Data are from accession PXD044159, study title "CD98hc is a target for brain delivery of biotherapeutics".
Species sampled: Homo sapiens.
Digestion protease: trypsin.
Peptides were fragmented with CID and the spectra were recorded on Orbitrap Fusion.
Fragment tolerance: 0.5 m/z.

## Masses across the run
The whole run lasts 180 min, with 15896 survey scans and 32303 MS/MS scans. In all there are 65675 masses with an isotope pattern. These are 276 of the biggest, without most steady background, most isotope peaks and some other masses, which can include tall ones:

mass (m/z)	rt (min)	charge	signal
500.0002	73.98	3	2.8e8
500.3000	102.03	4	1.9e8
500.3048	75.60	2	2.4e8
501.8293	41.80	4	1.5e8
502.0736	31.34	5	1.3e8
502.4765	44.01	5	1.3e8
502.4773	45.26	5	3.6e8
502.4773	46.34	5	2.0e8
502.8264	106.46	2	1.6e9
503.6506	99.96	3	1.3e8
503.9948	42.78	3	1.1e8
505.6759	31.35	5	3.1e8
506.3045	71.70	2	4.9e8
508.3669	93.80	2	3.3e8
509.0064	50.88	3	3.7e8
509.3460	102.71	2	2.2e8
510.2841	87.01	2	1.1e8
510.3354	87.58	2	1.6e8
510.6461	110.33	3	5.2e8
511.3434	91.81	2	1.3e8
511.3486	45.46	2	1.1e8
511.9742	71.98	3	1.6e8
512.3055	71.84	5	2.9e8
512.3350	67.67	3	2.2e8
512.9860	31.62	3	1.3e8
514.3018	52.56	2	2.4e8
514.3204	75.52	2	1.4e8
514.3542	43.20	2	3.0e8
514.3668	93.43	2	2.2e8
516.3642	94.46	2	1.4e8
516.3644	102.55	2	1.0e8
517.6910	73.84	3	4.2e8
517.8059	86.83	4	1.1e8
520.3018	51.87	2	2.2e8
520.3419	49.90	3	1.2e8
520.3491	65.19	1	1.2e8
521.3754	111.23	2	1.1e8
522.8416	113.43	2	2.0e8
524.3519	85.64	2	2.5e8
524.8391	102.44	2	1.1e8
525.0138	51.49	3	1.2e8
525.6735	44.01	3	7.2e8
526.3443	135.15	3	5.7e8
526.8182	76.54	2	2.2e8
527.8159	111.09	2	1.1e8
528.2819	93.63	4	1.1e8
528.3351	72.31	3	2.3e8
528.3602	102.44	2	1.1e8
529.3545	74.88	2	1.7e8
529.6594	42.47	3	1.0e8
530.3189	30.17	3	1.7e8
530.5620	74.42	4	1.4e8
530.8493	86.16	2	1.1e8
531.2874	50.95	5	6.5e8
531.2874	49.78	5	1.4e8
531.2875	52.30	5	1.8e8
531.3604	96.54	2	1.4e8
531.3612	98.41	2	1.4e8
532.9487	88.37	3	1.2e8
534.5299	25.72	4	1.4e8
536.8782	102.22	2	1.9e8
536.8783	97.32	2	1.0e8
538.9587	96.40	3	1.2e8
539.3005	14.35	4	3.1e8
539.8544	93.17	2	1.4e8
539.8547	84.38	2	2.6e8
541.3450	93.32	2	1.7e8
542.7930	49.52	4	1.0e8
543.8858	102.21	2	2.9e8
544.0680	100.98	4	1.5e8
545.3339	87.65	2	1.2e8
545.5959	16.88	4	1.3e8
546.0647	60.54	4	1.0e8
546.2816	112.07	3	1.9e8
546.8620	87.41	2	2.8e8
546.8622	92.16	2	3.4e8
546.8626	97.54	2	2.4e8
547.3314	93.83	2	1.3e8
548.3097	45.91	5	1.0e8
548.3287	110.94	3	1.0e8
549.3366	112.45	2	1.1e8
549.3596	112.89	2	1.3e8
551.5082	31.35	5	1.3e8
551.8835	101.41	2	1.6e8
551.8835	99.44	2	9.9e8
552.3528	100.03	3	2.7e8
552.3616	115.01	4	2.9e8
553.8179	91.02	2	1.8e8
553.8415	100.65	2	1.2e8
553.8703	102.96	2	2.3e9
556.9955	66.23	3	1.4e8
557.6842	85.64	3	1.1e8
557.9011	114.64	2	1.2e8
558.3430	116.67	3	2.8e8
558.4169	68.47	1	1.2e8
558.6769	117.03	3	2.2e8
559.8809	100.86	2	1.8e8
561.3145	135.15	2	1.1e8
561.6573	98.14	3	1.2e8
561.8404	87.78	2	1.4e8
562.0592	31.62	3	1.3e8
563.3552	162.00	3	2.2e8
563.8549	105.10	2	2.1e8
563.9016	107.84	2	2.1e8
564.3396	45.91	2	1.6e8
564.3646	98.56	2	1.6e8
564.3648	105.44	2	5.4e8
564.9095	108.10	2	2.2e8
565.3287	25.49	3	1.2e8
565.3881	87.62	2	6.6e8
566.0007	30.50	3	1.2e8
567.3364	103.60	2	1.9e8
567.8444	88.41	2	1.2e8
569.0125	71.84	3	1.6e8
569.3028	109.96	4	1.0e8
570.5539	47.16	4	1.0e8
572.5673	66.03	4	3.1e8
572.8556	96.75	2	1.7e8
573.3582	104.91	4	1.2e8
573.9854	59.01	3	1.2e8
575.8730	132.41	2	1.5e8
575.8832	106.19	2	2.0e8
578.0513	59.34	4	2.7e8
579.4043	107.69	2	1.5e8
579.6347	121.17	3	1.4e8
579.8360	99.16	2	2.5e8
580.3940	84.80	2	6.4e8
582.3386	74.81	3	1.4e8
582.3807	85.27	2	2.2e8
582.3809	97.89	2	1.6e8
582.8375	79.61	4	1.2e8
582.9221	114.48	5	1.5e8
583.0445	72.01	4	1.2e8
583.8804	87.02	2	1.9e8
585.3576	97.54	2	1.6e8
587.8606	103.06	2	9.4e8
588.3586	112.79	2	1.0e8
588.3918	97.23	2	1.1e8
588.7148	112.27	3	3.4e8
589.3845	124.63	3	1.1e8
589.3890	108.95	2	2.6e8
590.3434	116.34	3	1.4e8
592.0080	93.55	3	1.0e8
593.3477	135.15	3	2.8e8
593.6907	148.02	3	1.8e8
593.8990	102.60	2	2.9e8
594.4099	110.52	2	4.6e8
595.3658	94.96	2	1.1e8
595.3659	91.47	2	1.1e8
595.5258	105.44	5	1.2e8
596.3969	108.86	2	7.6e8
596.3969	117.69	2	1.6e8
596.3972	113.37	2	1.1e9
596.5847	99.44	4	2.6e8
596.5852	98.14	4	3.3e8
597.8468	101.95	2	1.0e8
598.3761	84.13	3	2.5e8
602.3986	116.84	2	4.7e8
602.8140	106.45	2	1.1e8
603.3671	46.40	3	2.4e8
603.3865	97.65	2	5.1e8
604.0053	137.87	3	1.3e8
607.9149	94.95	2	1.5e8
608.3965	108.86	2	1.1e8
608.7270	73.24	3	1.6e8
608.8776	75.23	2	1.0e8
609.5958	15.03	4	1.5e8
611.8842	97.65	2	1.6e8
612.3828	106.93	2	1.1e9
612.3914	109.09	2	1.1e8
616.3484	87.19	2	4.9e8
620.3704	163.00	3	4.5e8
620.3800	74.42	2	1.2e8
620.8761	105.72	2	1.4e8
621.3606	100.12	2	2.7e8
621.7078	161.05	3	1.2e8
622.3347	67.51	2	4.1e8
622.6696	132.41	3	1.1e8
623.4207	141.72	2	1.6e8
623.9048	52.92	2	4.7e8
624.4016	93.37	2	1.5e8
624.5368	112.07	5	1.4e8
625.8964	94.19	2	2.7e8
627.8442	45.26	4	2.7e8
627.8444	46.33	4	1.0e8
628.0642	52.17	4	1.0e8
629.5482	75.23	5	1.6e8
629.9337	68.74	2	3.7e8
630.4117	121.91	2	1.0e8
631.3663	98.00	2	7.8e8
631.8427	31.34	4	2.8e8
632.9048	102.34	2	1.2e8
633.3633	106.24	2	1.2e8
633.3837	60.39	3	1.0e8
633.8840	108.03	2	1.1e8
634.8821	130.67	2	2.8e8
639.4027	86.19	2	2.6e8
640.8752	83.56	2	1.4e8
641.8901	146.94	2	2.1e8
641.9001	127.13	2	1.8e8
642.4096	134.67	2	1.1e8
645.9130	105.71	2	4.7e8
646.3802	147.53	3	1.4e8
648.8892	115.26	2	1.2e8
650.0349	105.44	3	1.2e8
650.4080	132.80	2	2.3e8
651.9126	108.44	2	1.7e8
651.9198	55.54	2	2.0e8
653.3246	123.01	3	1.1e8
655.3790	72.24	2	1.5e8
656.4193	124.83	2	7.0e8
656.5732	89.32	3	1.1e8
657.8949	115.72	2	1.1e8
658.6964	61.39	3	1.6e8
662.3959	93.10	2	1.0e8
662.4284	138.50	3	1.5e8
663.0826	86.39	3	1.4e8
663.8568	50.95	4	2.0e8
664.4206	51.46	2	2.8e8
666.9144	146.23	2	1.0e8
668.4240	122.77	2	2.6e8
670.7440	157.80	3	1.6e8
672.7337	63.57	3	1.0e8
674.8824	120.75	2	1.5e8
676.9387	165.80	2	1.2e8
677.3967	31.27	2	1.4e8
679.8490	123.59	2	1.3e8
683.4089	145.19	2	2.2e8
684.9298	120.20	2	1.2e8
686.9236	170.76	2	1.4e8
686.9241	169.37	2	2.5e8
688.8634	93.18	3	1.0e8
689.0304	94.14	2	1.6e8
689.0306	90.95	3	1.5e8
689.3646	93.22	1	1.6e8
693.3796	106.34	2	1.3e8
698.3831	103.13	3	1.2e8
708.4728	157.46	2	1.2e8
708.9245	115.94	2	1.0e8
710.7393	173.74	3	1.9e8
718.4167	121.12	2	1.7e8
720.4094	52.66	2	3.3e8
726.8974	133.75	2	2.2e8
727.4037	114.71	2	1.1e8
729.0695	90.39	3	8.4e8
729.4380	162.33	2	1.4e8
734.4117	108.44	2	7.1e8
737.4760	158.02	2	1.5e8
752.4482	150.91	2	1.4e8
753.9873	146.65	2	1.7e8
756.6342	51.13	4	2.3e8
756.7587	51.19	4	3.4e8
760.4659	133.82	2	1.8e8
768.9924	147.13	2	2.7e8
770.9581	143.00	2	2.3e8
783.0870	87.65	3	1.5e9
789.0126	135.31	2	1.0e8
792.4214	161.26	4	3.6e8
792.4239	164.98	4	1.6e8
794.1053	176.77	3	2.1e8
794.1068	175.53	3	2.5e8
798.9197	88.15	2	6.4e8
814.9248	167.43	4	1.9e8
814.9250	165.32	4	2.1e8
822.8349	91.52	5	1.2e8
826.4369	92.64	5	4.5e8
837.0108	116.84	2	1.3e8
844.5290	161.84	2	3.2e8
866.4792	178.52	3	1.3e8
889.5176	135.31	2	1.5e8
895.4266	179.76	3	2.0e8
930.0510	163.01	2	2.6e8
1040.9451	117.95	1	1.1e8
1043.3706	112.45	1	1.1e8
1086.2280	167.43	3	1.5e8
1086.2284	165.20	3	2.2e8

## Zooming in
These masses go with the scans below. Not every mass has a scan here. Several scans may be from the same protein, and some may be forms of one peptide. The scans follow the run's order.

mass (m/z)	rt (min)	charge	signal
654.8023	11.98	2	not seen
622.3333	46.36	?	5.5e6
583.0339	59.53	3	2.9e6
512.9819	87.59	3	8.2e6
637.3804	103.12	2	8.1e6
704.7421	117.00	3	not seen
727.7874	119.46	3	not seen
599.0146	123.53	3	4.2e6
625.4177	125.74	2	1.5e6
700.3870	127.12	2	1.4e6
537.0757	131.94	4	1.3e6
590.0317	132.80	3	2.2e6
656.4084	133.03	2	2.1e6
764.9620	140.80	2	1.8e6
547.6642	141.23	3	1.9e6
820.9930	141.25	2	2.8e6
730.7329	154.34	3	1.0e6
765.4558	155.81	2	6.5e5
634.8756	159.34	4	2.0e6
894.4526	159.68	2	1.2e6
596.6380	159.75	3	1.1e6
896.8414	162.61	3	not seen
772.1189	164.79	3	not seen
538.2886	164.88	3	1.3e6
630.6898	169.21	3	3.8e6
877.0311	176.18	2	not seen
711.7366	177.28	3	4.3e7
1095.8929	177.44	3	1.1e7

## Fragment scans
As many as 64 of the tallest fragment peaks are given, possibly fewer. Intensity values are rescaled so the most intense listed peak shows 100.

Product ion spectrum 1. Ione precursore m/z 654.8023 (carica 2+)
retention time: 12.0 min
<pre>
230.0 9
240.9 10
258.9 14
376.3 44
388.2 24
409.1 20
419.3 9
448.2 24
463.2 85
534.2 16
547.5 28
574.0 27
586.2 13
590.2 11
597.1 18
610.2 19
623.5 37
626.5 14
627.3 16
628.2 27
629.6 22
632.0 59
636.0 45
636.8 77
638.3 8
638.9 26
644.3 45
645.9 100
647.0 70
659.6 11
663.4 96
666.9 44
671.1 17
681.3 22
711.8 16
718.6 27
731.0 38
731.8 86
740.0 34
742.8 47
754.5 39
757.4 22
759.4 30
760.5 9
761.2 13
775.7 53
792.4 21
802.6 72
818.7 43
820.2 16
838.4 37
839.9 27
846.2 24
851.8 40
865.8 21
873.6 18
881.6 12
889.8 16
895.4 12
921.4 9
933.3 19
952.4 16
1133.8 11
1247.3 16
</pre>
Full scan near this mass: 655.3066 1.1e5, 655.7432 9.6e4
Rank 1: EEEEEEASK(tmt)
Confidence: 99%
Protein: Alpha-internexin (INA, Q16352)
Peak annotations: 645.9 [p-H2O^2+], 663.4 [y4], 463.2 [y2], 376.3 [y1], 628.2 [b5-H2O], 846.2 [b7], 388.2 [b3], 792.4 [y5], 933.3 [b8], 534.2 [y3], 258.9 [b2], 590.2 [y8^2+], 240.9 [b2-H2O], 921.4 [y6]

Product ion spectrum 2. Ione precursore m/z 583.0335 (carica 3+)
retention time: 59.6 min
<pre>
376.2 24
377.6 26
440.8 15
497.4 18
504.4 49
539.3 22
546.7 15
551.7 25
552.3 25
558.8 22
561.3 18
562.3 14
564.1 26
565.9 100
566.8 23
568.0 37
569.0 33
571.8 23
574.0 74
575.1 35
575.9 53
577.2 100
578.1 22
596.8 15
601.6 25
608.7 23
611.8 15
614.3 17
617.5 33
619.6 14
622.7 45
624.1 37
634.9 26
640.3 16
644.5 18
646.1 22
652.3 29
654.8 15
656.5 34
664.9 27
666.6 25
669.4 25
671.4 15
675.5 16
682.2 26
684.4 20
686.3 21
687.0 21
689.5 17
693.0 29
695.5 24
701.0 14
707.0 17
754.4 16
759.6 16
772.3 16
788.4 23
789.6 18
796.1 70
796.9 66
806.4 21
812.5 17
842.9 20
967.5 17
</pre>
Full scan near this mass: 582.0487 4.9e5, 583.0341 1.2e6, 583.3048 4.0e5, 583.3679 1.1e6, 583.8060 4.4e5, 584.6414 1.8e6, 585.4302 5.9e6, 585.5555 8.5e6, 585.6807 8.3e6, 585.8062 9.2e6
Rank 1: (tmt)-FRHPLLHIQK(tmt)
Confidence: 99%
Protein: Endoplasmic reticulum resident protein 44 (ERP44, Q9BS26)
Peak annotations: 565.9 [b7^2+], 577.2 [p-H2O^3+], 504.4 [y2], 622.7 [b8^2+], 617.5 [y3], 376.2 [y1], 686.3 [y9^2+ or b9^2+], 497.4 [b6^2+], 754.4 [y4], 440.8 [b5^2+]

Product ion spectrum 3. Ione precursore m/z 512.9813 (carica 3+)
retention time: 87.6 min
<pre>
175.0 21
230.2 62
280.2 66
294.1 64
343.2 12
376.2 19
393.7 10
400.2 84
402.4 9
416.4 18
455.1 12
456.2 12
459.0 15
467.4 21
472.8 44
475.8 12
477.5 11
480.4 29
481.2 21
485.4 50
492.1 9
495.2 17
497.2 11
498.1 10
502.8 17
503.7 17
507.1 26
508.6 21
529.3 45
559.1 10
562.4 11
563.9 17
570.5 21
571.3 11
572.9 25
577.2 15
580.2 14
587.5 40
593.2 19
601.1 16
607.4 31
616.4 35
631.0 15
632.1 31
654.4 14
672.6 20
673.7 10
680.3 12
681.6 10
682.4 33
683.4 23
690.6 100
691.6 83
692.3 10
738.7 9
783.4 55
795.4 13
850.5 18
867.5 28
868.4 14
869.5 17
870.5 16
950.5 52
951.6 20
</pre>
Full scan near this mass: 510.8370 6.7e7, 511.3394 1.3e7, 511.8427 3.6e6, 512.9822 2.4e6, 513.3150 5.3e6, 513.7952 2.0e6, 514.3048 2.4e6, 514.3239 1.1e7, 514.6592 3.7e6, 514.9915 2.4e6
Rank 1: (tmt)-K(tmt)PFILSSMR
Confidence: 99%
Protein: Maestro heat-like repeat-containing protein family member 1 (MROH1, Q8NDA8)
Peak annotations: 294.1 [b1^2+], 950.5 [y8], 529.3 [b5^2+], 472.8 [b4^2+], 587.5 [b1], 616.4 [b7^2+], 682.4 [b8^2+], 480.4 [y4], 507.1 [p-H2O^3+], 572.9 [b6^2+], 175.0 [y1], 951.6 [y8 isotope], 593.2 [y5], 376.2 [y3-NH3], 416.4 [b3^2+], 475.8 [y8^2+]

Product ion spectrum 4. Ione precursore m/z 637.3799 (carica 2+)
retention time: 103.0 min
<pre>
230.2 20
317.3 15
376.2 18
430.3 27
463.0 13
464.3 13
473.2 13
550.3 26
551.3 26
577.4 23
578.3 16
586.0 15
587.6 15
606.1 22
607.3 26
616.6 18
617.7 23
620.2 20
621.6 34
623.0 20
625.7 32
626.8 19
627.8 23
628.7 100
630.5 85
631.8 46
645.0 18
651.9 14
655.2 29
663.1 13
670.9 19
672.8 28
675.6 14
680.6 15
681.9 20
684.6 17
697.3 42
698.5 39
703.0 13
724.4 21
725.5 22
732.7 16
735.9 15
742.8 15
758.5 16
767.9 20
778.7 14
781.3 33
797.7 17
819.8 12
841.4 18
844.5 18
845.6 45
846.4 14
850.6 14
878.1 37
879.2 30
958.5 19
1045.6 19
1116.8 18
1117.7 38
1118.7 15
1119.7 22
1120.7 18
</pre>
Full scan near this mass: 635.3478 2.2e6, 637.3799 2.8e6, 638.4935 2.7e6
Rank 1: (tmt)-SLFFSSK(tmt)
Confidence: 99%
Protein: Rho GTPase-activating protein 29 (ARHGAP29, Q52LW3)
Peak annotations: 628.7 [p-H2O^2+], 697.3 [y4], 430.3 [b2], 550.3 [y3], 577.4 [b3], 724.4 [b4], 376.2 [y1], 844.5 [y5], 317.3 [b1]

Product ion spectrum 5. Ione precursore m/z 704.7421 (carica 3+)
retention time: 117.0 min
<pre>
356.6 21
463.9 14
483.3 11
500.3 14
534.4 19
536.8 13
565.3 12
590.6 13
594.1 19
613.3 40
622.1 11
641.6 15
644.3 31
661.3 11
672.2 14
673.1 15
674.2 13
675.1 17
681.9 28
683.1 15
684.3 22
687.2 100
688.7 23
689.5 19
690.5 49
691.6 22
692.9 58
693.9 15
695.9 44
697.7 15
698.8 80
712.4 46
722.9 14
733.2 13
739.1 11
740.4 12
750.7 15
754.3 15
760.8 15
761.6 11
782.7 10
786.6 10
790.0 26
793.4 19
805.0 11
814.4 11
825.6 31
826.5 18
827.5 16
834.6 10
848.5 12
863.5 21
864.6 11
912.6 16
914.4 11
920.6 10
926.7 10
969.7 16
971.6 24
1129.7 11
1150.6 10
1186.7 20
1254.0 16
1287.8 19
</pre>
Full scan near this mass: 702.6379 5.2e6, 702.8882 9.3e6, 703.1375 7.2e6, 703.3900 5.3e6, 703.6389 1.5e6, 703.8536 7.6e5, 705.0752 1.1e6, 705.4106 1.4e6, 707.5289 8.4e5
Rank 1: (tmt)-AAQLVLTGGTGSHGVFLVR
Confidence: 99%
Protein: SH2B adapter protein 1 (SH2B1, Q9NRF2)
Peak annotations: 698.8 [p-H2O^3+], 690.5 [y6], 613.3 [b4], 825.6 [b6], 644.3 [y13^2+], 790.0 [b15^2+], 971.6 [y9], 691.6 [y6 isotope], 863.5 [b16^2+], 1186.7 [y12], 594.1 [y12^2+], 1287.8 [y13], 534.4 [y4], 826.5 [b6 isotope], 969.7 [b18^2+], 827.5 [y7], 750.7 [y15^2+], 500.3 [b3], 536.8 [y10^2+], 565.3 [y11^2+], 1129.7 [y11], 926.7 [b7]

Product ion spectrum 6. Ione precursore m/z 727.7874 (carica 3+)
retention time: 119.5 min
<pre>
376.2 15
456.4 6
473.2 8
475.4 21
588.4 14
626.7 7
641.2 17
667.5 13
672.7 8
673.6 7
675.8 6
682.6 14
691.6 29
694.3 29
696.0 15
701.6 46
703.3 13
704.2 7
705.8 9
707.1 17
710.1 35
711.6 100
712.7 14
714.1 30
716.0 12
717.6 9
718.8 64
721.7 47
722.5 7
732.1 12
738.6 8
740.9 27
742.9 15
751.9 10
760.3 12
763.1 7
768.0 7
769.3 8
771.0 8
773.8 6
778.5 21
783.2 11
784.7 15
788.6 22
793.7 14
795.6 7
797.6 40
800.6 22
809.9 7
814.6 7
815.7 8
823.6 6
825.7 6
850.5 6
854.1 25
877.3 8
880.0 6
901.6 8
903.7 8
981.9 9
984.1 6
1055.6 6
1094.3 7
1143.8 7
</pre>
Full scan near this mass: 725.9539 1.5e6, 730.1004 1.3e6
Rank 1: (tmt)-VVLSVSSGGQHTVLLVK(tmt)
Confidence: 99%
Protein: Regulator of chromosome condensation (RCC1, P18754)
Peak annotations: 721.7 [p-H2O^3+], 701.6 [y4], 797.6 [b14^2+], 691.6 [b12^2+], 740.9 [b13^2+], 854.1 [b15^2+], 788.6 [b14-H2O^2+], 800.6 [y5], 475.4 [y2], 641.2 [y10^2+ or b11^2+], 376.2 [y1], 588.4 [y3], 682.6 [b12-H2O^2+], 732.1 [b13-H2O^2+], 903.7 [b16^2+], 814.6 [b6]

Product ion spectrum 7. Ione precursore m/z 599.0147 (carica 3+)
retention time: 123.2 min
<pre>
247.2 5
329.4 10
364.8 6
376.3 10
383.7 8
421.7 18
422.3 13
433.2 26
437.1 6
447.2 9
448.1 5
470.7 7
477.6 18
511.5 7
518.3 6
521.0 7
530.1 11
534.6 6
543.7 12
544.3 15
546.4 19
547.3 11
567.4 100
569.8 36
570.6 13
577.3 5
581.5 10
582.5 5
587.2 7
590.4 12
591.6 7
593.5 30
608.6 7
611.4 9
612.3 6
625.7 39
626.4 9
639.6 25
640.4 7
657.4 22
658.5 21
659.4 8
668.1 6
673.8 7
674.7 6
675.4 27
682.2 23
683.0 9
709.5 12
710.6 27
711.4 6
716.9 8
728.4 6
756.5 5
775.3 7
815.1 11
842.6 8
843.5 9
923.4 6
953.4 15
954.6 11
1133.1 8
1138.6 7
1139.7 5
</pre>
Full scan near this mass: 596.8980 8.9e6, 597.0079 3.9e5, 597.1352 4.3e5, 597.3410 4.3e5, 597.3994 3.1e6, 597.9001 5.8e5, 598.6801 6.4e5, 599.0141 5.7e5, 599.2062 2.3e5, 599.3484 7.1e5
Rank 1: (tmt)-TLFHNPFYIGK(tmt)
Confidence: 99%
Protein: Myotubularin-related protein 10 (MTMR10, Q9NXD2)
Peak annotations: 625.7 [b8^2+], 710.6 [b10^2+], 433.2 [y2], 682.2 [b9^2+], 546.4 [y3], 477.6 [y6^2+], 421.7 [b5^2+], 953.4 [y6], 709.5 [y4], 543.7 [b7^2+], 376.3 [y1], 842.6 [b5], 364.8 [b4^2+], 728.4 [b4]

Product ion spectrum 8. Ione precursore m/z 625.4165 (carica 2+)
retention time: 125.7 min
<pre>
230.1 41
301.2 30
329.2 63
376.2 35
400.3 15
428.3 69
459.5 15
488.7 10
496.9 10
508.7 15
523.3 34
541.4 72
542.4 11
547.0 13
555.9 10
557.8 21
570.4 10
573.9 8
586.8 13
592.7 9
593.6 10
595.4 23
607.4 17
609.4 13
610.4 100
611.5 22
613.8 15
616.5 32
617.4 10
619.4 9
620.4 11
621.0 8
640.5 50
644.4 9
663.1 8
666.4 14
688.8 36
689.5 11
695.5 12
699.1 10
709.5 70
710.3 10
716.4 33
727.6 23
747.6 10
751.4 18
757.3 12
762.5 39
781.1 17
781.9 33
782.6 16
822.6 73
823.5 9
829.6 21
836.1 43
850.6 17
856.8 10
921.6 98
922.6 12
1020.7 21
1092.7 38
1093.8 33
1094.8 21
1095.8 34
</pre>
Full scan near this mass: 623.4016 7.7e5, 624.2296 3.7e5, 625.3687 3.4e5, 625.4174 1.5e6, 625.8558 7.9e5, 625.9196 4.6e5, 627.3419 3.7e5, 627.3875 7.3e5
Rank 1: (tmt)-VVLVSFK(tmt)
Confidence: 99%
Protein: Ceramide-1-phosphate transfer protein (CPTP, Q5TA50)
Peak annotations: 610.4 [y3], 921.6 [y6], 822.6 [y5], 541.4 [b3], 709.5 [y4], 428.3 [b2], 329.2 [b1], 640.5 [b4], 376.2 [y1], 523.3 [y2], 616.5 [p-H2O^2+], 301.2 [a1], 727.6 [b5], 611.5 [y3 isotope], 400.3 [a2], 922.6 [y6 isotope], 542.4 [b3 isotope], 710.3 [y4 isotope], 823.5 [y5 isotope]

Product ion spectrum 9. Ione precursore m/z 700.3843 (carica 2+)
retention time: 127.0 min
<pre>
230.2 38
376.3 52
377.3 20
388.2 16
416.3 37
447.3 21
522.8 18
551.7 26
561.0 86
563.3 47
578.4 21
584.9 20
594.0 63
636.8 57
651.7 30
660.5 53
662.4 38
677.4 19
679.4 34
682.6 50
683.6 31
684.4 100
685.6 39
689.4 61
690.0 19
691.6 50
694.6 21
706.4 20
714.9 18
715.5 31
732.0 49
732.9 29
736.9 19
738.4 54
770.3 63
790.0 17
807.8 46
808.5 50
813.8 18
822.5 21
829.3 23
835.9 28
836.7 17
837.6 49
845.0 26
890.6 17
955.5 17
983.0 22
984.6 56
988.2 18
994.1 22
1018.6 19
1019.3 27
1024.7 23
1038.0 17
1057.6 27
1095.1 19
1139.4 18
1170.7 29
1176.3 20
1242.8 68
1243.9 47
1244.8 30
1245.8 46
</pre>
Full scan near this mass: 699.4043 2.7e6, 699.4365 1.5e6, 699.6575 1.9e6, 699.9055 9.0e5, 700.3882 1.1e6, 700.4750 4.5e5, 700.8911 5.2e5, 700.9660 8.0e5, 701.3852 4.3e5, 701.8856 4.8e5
Rank 1: (tmt)-WFVC(cam)MAK(tmt)
Confidence: 99%
Protein: Phosphatidylinositol 3,4,5-trisphosphate-dependent Rac exchanger 1 protein (PREX1, Q8TCU6) (or a close relative)
Peak annotations: 984.6 [y6], 738.4 [y4], 376.3 [y1], 691.6 [p-H2O^2+], 837.6 [y5], 563.3 [b2], 662.4 [b3], 416.3 [b1], 822.5 [b4], 578.4 [y3], 447.3 [y2], 388.2 [a1]

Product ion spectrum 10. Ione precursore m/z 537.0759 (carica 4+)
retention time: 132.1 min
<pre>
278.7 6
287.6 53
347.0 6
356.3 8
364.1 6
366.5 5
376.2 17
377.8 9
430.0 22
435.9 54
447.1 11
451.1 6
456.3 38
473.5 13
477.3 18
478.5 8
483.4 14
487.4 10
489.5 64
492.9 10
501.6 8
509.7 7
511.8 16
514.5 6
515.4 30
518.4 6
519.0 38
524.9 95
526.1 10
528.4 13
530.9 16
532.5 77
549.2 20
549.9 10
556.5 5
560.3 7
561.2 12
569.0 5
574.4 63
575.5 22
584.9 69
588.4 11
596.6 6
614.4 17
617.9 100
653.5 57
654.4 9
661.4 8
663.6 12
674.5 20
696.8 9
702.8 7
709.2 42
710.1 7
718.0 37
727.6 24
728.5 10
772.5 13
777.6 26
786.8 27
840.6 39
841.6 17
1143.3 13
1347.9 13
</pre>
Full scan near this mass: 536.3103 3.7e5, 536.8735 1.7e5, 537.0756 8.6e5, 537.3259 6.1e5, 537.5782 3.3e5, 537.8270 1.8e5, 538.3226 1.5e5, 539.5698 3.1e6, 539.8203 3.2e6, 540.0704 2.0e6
Rank 1: (tmt)-ALSLLLHAADISHPTK(tmt)
Confidence: 99%
Protein: Dual specificity calcium/calmodulin-dependent 3',5'-cyclic nucleotide phosphodiesterase 1B (PDE1B, Q01064)
Peak annotations: 617.9 [b10^2+], 524.9 [b8^2+], 532.5 [p-H2O^4+], 584.9 [y9^2+], 489.5 [b7^2+], 574.4 [y3], 653.5 [y10^2+], 435.9 [y10^3+], 287.6 [y3^2+], 840.6 [b6], 456.3 [y6^2+], 718.0 [b12^2+], 786.8 [b13^2+], 777.6 [b13-H2O^2+], 727.6 [b5], 575.5 [y3 isotope], 674.5 [b11^2+], 549.2 [y8^2+ or y13^3+], 477.3 [y2], 841.6 [b6 isotope], 614.4 [b4], 376.2 [y1], 483.4 [b3-H2O], 1347.9 [b11], 728.5 [b5 isotope], 356.3 [y4^2+], 560.3 [b9^2+], 556.5 [y3-H2O]

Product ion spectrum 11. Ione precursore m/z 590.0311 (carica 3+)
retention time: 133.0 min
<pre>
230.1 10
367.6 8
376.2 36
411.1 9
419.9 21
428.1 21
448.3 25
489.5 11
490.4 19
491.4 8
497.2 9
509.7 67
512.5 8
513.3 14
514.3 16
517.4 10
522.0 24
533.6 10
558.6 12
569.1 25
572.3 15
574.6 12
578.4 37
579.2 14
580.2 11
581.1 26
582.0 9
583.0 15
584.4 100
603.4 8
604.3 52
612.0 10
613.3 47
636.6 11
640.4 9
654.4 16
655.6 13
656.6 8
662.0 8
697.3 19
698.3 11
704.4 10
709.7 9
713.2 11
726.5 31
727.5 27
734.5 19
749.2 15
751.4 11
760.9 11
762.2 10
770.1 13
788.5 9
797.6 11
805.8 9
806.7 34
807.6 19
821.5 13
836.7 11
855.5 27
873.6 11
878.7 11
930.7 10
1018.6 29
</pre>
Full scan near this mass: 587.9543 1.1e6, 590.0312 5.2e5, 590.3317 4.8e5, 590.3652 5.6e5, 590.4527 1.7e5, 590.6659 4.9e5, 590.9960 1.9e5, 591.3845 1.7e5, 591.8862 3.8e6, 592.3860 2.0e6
Rank 1: (tmt)-NLGVIFGPSLIRPR
Confidence: 98%
Protein: Rho GTPase-activating protein 29 (ARHGAP29, Q52LW3)
Peak annotations: 613.3 [b4], 578.4 [y10^2+], 726.5 [b5], 855.5 [b6-H2O], 448.3 [y8^2+], 522.0 [y9^2+], 419.9 [y7^2+], 514.3 [b3], 654.4 [y5], 713.2 [y13^2+], 797.6 [b13^2+], 788.5 [b13-H2O^2+], 662.0 [b11-H2O^2+]

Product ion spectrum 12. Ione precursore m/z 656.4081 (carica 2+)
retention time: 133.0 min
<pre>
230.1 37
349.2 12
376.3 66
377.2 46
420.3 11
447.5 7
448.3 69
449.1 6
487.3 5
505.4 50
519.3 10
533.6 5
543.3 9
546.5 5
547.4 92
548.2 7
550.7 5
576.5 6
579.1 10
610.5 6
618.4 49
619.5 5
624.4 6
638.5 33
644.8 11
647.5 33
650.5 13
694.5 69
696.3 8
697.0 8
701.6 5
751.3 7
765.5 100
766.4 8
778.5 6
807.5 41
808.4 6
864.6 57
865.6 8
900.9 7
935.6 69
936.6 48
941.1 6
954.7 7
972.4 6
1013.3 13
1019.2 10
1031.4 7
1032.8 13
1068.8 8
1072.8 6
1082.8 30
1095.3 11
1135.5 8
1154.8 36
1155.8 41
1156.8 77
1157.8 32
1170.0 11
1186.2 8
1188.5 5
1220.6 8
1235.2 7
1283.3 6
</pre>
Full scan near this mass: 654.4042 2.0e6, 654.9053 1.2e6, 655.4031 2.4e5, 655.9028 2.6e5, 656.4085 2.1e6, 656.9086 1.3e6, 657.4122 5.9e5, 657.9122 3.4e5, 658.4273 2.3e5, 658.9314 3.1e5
Rank 1: (tmt)-FAVFIEK(tmt)
Confidence: 99%
Protein: Alpha-internexin (INA, Q16352)
Peak annotations: 765.5 [y4], 547.4 [b3], 448.3 [b2], 935.6 [y6], 694.5 [b4], 376.3 [y1], 864.6 [y5], 505.4 [y2], 618.4 [y3], 807.5 [b5], 647.5 [p-H2O^2+], 349.2 [a1], 420.3 [a2], 519.3 [a3], 865.6 [y5 isotope], 766.4 [y4 isotope], 548.2 [b3 isotope], 449.1 [b2 isotope], 808.4 [b5 isotope], 619.5 [y3 isotope], 487.3 [y2-H2O]

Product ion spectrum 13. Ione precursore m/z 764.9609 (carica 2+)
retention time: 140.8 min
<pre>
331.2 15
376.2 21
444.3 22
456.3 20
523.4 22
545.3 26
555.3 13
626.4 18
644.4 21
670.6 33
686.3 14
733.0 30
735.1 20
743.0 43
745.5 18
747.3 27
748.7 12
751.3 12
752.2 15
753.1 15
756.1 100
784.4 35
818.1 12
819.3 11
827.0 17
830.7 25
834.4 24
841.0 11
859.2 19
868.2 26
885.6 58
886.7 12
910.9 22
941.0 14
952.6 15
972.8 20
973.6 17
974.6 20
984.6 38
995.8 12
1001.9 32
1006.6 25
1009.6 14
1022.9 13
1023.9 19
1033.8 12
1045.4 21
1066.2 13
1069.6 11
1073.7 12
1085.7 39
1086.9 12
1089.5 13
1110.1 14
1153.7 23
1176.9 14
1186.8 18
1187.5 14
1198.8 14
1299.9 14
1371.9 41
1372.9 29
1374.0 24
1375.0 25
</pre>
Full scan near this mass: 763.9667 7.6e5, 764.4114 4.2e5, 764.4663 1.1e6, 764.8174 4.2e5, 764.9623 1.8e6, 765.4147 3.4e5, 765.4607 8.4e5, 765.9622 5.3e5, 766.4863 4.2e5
Rank 1: (tmt)-TLTVTNFFK(tmt)
Confidence: 99%
Protein: Dedicator of cytokinesis protein 6 (DOCK6, Q96HP0) (or a close relative)
Peak annotations: 756.1 [p-H2O^2+], 885.6 [y5], 1085.7 [y7], 984.6 [y6], 784.4 [y4], 670.6 [y3], 545.3 [b3], 1006.6 [b7], 1153.7 [b8], 444.3 [b2], 523.4 [y2], 644.4 [b4], 376.2 [y1], 745.5 [b5], 626.4 [b4-H2O], 331.2 [b1], 1198.8 [y8], 886.7 [y5 isotope]

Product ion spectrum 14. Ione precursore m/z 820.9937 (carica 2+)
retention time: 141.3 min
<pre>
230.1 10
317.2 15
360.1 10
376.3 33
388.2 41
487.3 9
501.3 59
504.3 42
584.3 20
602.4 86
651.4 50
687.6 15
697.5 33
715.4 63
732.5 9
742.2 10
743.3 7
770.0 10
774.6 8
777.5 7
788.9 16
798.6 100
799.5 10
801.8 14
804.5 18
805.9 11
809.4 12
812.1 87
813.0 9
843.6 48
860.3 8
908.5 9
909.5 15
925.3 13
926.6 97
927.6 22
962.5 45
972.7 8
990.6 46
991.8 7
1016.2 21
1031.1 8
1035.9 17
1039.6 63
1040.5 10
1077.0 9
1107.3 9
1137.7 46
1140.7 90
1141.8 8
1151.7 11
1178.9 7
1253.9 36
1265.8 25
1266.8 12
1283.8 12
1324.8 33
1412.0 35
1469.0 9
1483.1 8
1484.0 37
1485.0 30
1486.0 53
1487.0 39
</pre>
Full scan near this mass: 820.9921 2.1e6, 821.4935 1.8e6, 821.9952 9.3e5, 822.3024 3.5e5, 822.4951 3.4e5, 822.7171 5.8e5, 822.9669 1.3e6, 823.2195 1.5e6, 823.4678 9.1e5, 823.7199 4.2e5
Rank 1: (tmt)-SALTIQFFQK(tmt)
Confidence: 99%
Protein: Ras-related protein M-Ras (MRAS, O14807)
Peak annotations: 798.6 [y4], 926.6 [y5], 1140.7 [y7], 812.1 [p-H2O^2+], 602.4 [b4], 715.4 [b5], 1039.6 [y6], 501.3 [b3], 651.4 [y3], 843.6 [b6], 1137.7 [b8], 990.6 [b7], 504.3 [y2], 388.2 [b2], 1253.9 [y8], 697.5 [b5-H2O], 1324.8 [y9], 376.3 [y1], 1265.8 [b9], 927.6 [y5 isotope], 584.3 [b4-H2O], 909.5 [y5-NH3], 317.2 [b1], 1266.8 [b9 isotope], 799.5 [y4 isotope], 1040.5 [y6 isotope], 487.3 [y2-NH3], 908.5 [y5-H2O], 1141.8 [y7 isotope], 972.7 [b7-H2O]

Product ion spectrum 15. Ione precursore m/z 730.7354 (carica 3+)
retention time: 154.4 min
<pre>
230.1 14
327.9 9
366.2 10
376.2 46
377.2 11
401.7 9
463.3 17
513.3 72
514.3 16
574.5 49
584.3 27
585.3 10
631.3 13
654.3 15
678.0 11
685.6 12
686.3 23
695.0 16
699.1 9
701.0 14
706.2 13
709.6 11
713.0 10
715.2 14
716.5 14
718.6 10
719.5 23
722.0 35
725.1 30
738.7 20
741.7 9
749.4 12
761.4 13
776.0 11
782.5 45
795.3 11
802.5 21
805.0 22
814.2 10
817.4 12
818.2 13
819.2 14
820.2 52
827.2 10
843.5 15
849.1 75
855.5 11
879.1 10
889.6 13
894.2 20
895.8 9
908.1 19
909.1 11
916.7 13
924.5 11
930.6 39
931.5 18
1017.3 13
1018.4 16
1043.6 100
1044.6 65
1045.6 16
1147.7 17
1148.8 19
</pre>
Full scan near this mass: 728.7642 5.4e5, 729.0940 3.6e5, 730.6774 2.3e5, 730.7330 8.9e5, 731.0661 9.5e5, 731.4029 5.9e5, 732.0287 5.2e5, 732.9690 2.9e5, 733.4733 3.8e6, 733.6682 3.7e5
Rank 1: (tmt)-TYC(cam)YLLPTFAFAHK(tmt)
Confidence: 99%
Protein: Pseudouridylate synthase 1 homolog (PUS1, Q9Y606)
Peak annotations: 1043.6 [b6], 849.1 [y12^2+], 513.3 [y2], 1044.6 [b6 isotope], 574.5 [y8^2+], 376.2 [y1], 930.6 [y13^2+], 725.1 [p-H2O^3+], 584.3 [y3], 802.5 [y5], 908.1 [b13^2+], 1147.7 [y8], 695.0 [b9^2+], 514.3 [y2 isotope], 654.3 [b3], 631.3 [y9^2+], 817.4 [b4], 377.2 [y1 isotope], 585.3 [y3 isotope], 366.2 [y4^2+]

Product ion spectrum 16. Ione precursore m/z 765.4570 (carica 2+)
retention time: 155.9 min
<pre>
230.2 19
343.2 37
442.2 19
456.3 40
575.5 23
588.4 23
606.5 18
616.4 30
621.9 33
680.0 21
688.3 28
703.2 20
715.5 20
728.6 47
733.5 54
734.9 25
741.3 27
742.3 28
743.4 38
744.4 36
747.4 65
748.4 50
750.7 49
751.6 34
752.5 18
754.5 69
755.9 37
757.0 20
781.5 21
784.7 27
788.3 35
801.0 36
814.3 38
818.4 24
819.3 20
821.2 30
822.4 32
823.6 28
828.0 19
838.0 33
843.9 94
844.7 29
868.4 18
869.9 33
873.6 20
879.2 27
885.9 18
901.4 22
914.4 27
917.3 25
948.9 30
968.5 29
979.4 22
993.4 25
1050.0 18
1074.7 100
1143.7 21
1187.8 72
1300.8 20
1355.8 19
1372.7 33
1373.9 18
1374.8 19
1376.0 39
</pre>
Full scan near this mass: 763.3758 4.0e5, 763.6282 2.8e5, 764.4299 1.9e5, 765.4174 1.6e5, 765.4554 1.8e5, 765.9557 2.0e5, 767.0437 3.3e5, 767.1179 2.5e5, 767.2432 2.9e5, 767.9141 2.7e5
Rank 1: (tmt)-LLC(cam)ATLQNVLR
Confidence: 99%
Protein: Importin subunit beta-1 (KPNB1, Q14974)
Peak annotations: 1074.7 [y9], 1187.8 [y10], 456.3 [b2], 343.2 [b1], 788.3 [b5], 616.4 [b3], 742.3 [y6], 914.4 [y8], 588.4 [a3], 901.4 [b6], 1143.7 [b8], 1355.8 [b10]

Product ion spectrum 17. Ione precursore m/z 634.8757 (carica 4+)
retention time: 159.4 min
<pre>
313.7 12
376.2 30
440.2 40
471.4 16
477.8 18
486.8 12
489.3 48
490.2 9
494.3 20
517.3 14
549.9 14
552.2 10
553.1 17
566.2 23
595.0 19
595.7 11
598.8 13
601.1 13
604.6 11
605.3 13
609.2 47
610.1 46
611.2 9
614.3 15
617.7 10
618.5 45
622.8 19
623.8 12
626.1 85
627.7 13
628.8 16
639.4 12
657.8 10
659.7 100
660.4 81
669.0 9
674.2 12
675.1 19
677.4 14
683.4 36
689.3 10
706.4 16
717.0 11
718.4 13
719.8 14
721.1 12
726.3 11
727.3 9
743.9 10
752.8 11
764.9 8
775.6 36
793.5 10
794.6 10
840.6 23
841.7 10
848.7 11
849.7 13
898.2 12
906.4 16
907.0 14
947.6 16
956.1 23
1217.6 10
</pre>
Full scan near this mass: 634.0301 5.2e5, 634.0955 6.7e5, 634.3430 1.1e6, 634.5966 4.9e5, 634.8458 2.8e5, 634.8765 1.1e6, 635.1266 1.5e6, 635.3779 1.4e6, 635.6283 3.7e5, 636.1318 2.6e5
Rank 1: (tmt)-QLPASNFNSLHFLIVHLK(tmt)
Confidence: 99%
Protein: Rho GTPase-activating protein 29 (ARHGAP29, Q52LW3)
Peak annotations: 626.1 [y3], 489.3 [y2], 618.5 [y8^2+], 775.6 [y11^2+], 376.2 [y1], 956.1 [b15^2+], 595.0 [b9^2+], 675.1 [y9^2+], 906.4 [b14^2+ or y13^2+], 471.4 [b2 or y2-H2O], 549.9 [y7^2+], 719.8 [b11^2+], 718.4 [y10^2+], 639.4 [b4], 726.3 [b5], 604.6 [y13^3+], 793.5 [b12^2+], 490.2 [y2 isotope]

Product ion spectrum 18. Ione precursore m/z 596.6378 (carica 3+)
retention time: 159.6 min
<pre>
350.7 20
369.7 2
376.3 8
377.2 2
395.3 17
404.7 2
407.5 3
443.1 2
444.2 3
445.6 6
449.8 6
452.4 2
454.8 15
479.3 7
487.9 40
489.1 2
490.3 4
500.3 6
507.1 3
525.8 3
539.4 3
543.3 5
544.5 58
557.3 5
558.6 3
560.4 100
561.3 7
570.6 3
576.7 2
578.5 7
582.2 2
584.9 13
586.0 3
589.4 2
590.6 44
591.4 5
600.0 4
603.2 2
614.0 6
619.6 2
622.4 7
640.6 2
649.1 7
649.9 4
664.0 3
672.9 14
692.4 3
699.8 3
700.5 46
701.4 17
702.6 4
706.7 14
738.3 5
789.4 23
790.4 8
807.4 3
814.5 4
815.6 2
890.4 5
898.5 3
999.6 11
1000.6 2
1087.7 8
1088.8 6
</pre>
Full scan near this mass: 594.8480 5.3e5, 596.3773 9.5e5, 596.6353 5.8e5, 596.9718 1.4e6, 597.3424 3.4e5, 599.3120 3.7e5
Rank 1: (tmt)-TFLFC(cam)TPFTPDGR
Confidence: 99%
Protein: Dedicator of cytokinesis protein 6 (DOCK6, Q96HP0)
Peak annotations: 590.6 [p-H2O^3+], 789.4 [y7], 395.3 [y7^2+], 672.9 [b9^2+], 999.6 [b6], 790.4 [y7 isotope], 890.4 [y8], 738.3 [b4], 692.4 [y6], 444.2 [y4], 525.8 [y9^2+], 898.5 [b5], 1000.6 [b6 isotope]

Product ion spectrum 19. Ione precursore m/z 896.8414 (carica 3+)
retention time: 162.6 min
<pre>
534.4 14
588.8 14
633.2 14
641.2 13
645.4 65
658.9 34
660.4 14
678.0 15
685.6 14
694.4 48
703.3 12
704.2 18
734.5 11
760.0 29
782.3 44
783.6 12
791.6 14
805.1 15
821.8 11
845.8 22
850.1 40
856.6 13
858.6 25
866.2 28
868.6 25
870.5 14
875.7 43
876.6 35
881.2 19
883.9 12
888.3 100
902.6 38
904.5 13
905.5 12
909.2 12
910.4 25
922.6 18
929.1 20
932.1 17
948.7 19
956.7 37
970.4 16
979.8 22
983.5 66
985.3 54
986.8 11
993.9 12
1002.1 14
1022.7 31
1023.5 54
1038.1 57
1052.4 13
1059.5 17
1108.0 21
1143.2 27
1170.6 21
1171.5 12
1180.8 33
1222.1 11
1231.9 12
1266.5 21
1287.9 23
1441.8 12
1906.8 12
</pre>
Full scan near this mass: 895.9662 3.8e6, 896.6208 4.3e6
Rank 1: (tmt)-VVLYSLGSAQSALFLQHGLATQR
Confidence: 99%
Protein: Dedicator of cytokinesis protein 6 (DOCK6, Q96HP0)
Peak annotations: 645.4 [y6], 1023.5 [y9], 694.4 [b12-H2O^2+], 782.3 [y7], 658.9 [b11-H2O^2+], 1180.8 [y22^2+], 1022.7 [b17^2+], 760.0 [b13^2+], 1143.2 [b20^2+], 910.4 [y8], 1108.0 [b19^2+], 1170.6 [y10], 881.2 [b15-H2O^2+], 704.2 [b4], 678.0 [y12^2+], 791.6 [b5], 904.5 [b6], 703.3 [b12^2+], 1441.8 [y13], 1171.5 [y10 isotope]

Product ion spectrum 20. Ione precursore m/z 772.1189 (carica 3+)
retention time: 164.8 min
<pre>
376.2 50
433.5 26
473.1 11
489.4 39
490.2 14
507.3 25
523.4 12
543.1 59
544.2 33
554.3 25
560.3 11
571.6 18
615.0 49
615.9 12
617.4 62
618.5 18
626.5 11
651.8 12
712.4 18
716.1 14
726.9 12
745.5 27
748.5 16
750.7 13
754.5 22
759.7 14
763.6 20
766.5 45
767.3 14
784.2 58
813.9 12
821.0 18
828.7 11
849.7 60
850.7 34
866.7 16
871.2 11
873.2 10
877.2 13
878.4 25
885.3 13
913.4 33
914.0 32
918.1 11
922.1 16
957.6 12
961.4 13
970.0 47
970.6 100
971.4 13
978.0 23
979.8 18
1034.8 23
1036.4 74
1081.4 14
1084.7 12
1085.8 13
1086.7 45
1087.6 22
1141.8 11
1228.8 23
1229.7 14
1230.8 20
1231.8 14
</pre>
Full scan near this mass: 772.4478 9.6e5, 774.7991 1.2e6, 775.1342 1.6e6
Rank 1: (tmt)-QAPVAAVFAGSPQLMGAIK(tmt)
Confidence: 99%
Protein: Probable C-mannosyltransferase DPY19L4 (DPY19L4, Q7Z388)
Peak annotations: 617.4 [y4], 849.7 [b15^2+], 543.1 [b9^2+], 784.2 [b14^2+], 376.2 [y1], 615.0 [b11^2+], 970.0 [b18^2+], 766.5 [p-H2O^3+], 1086.7 [y8], 489.4 [y2], 913.4 [b17^2+], 1228.8 [b11], 1087.6 [y8 isotope], 1230.8 [y10], 618.5 [y4 isotope], 571.6 [b10^2+], 748.5 [y5], 866.7 [b7], 1231.8 [y10 isotope], 490.2 [y2 isotope], 1229.7 [b11 isotope], 651.8 [y11^2+], 1084.7 [b9], 560.3 [y3], 1141.8 [b10]

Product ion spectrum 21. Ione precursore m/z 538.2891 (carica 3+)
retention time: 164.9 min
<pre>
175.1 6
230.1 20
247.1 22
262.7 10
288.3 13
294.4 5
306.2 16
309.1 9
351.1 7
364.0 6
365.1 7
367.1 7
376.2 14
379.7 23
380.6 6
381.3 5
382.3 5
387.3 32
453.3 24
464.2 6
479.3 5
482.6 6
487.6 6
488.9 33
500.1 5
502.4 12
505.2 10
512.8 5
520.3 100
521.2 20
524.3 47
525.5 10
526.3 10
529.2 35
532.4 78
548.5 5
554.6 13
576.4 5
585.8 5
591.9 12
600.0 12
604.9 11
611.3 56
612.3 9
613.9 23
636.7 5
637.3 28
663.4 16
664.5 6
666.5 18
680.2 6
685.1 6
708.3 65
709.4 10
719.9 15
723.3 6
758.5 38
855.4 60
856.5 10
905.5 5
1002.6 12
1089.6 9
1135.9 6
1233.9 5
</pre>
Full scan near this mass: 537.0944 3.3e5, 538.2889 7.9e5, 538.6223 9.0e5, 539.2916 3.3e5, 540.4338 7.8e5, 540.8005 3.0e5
Rank 1: (tmt)-FMEAFFSHVLR
Confidence: 99%
Protein: Leucine-rich repeat-containing protein 41 (LRRC41, Q15345)
Peak annotations: 532.4 [p-H2O^3+], 708.3 [b4], 855.4 [b5], 611.3 [y5], 524.3 [y4], 758.5 [y6], 488.9 [y8^2+], 387.3 [y3], 637.3 [b3], 453.3 [y7^2+], 379.7 [y6^2+], 613.9 [b8^2+], 663.4 [b9^2+], 306.2 [y5^2+], 719.9 [b10^2+], 288.3 [y2], 1002.6 [b6], 604.9 [b8-H2O^2+], 262.7 [y4^2+], 525.5 [y4 isotope], 856.5 [b5 isotope], 709.4 [b4 isotope], 612.3 [y5 isotope], 1089.6 [b7], 175.1 [y1], 905.5 [y7]

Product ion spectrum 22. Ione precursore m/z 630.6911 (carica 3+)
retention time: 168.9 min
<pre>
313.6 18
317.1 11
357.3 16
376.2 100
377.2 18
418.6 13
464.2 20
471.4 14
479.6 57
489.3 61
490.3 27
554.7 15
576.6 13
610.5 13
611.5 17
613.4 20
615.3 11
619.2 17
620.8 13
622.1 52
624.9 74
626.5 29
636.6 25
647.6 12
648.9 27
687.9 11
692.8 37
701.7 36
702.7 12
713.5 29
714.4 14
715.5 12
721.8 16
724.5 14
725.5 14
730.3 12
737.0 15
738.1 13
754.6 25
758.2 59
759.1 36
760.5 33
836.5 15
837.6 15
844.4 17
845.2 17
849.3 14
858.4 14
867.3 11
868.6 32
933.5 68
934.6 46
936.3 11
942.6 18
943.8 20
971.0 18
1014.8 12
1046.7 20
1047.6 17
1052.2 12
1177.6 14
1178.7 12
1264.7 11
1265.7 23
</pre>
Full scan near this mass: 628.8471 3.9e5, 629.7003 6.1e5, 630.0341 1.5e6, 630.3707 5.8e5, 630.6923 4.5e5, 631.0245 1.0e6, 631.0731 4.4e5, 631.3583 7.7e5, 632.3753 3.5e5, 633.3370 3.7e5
Rank 1: (tmt)-SFPSLGDLMSHLK(tmt)
Confidence: 99%
Protein: Tyrosine-protein kinase JAK1 (JAK1, P23458)
Peak annotations: 376.2 [y1], 624.9 [p-H2O^3+], 933.5 [b7], 489.3 [y2], 758.2 [b12^2+], 479.6 [y6^2+], 622.1 [y9^2+], 934.6 [b7 isotope], 701.7 [b11^2+], 626.5 [y3], 713.5 [y4], 490.3 [y2 isotope], 464.2 [b2], 1046.7 [b8], 377.2 [y1 isotope], 844.4 [y5], 357.3 [y4^2+], 1177.6 [b9], 471.4 [y2-H2O], 714.4 [y4 isotope], 1178.7 [b9 isotope], 1264.7 [b10], 317.1 [b1]

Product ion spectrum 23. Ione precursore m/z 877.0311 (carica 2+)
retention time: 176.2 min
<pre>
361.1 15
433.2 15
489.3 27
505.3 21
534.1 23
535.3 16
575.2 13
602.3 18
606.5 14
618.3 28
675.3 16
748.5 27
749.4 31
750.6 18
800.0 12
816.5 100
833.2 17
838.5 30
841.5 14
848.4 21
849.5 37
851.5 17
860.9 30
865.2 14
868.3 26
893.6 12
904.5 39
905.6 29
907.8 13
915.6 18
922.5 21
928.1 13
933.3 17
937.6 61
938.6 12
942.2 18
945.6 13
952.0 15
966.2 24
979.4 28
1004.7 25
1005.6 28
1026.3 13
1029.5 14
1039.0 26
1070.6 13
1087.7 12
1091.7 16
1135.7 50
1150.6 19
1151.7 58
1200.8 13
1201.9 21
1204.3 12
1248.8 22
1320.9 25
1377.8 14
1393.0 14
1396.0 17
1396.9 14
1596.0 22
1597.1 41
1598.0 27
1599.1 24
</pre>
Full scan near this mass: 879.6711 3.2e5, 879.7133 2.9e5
Rank 1: (tmt)-QFLGYVPIMVK(tmt)
Confidence: 99%
Protein: DNA-directed RNA polymerase I subunit RPA2 (POLR1B, Q9H9Y6)
Peak annotations: 816.5 [y5], 937.6 [b6], 1135.7 [y8], 838.5 [b5], 618.3 [b3], 868.3 [p-H2O^2+], 1248.8 [y9], 505.3 [b2], 915.6 [y6], 1396.0 [y10], 675.3 [b4], 1377.8 [b10], 1396.9 [y10 isotope], 606.5 [y3], 938.6 [b6 isotope]

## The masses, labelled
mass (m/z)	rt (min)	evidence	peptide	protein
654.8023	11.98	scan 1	EEEEEEASK(tmt)	INA
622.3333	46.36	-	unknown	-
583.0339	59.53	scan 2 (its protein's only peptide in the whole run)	(tmt)-FRHPLLHIQK(tmt)	ERP44 (rests on one peptide)
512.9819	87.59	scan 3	(tmt)-K(tmt)PFILSSMR	MROH1
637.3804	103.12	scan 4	(tmt)-SLFFSSK(tmt)	ARHGAP29
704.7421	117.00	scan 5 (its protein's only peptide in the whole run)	(tmt)-AAQLVLTGGTGSHGVFLVR	SH2B1 (rests on one peptide)
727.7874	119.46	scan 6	(tmt)-VVLSVSSGGQHTVLLVK(tmt)	RCC1
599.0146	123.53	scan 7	(tmt)-TLFHNPFYIGK(tmt)	MTMR10
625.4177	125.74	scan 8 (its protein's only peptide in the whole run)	(tmt)-VVLVSFK(tmt)	CPTP (rests on one peptide)
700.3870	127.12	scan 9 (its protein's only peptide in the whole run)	(tmt)-WFVC(cam)MAK(tmt)	PREX1 (or a close relative) (rests on one peptide)
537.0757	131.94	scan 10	(tmt)-ALSLLLHAADISHPTK(tmt)	PDE1B
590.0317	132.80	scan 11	(tmt)-NLGVIFGPSLIRPR	ARHGAP29
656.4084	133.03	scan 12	(tmt)-FAVFIEK(tmt)	INA
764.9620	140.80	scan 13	(tmt)-TLTVTNFFK(tmt)	DOCK6 (or a close relative)
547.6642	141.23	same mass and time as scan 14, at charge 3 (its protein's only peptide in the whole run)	(tmt)-SALTIQFFQK(tmt)	MRAS (rests on one peptide)
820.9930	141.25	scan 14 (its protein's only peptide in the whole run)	(tmt)-SALTIQFFQK(tmt)	MRAS (rests on one peptide)
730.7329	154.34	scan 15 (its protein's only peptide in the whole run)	(tmt)-TYC(cam)YLLPTFAFAHK(tmt)	PUS1 (rests on one peptide)
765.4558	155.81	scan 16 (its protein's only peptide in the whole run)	(tmt)-LLC(cam)ATLQNVLR	KPNB1 (rests on one peptide)
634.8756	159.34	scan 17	(tmt)-QLPASNFNSLHFLIVHLK(tmt)	ARHGAP29
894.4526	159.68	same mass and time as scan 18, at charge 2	(tmt)-TFLFC(cam)TPFTPDGR	DOCK6
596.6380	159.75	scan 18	(tmt)-TFLFC(cam)TPFTPDGR	DOCK6
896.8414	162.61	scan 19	(tmt)-VVLYSLGSAQSALFLQHGLATQR	DOCK6
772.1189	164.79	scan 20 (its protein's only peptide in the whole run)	(tmt)-QAPVAAVFAGSPQLMGAIK(tmt)	DPY19L4 (rests on one peptide)
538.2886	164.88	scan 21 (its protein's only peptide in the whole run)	(tmt)-FMEAFFSHVLR	LRRC41 (rests on one peptide)
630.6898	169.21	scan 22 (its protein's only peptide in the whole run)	(tmt)-SFPSLGDLMSHLK(tmt)	JAK1 (rests on one peptide)
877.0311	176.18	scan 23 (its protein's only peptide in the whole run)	(tmt)-QFLGYVPIMVK(tmt)	POLR1B (rests on one peptide)
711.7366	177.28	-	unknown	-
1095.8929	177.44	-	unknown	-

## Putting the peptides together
- Scans 1 and 12: 2 peptides of Alpha-internexin (INA, Q16352). These scans cover residues 105-111 and 449-457 of its 499 residues.
- Scans 4, 11 and 17: 3 peptides of Rho GTPase-activating protein 29 (ARHGAP29, Q52LW3). These scans cover residues 809-826, 841-854 and 925-931 of its 1261 residues.
- Scans 13, 18 and 19: 3 peptides of Dedicator of cytokinesis protein 6 (DOCK6, Q96HP0). These scans cover residues 453-461, 1419-1441 and 1849-1861 of its 2047 residues. 1 of the peptides could also come from a close relative.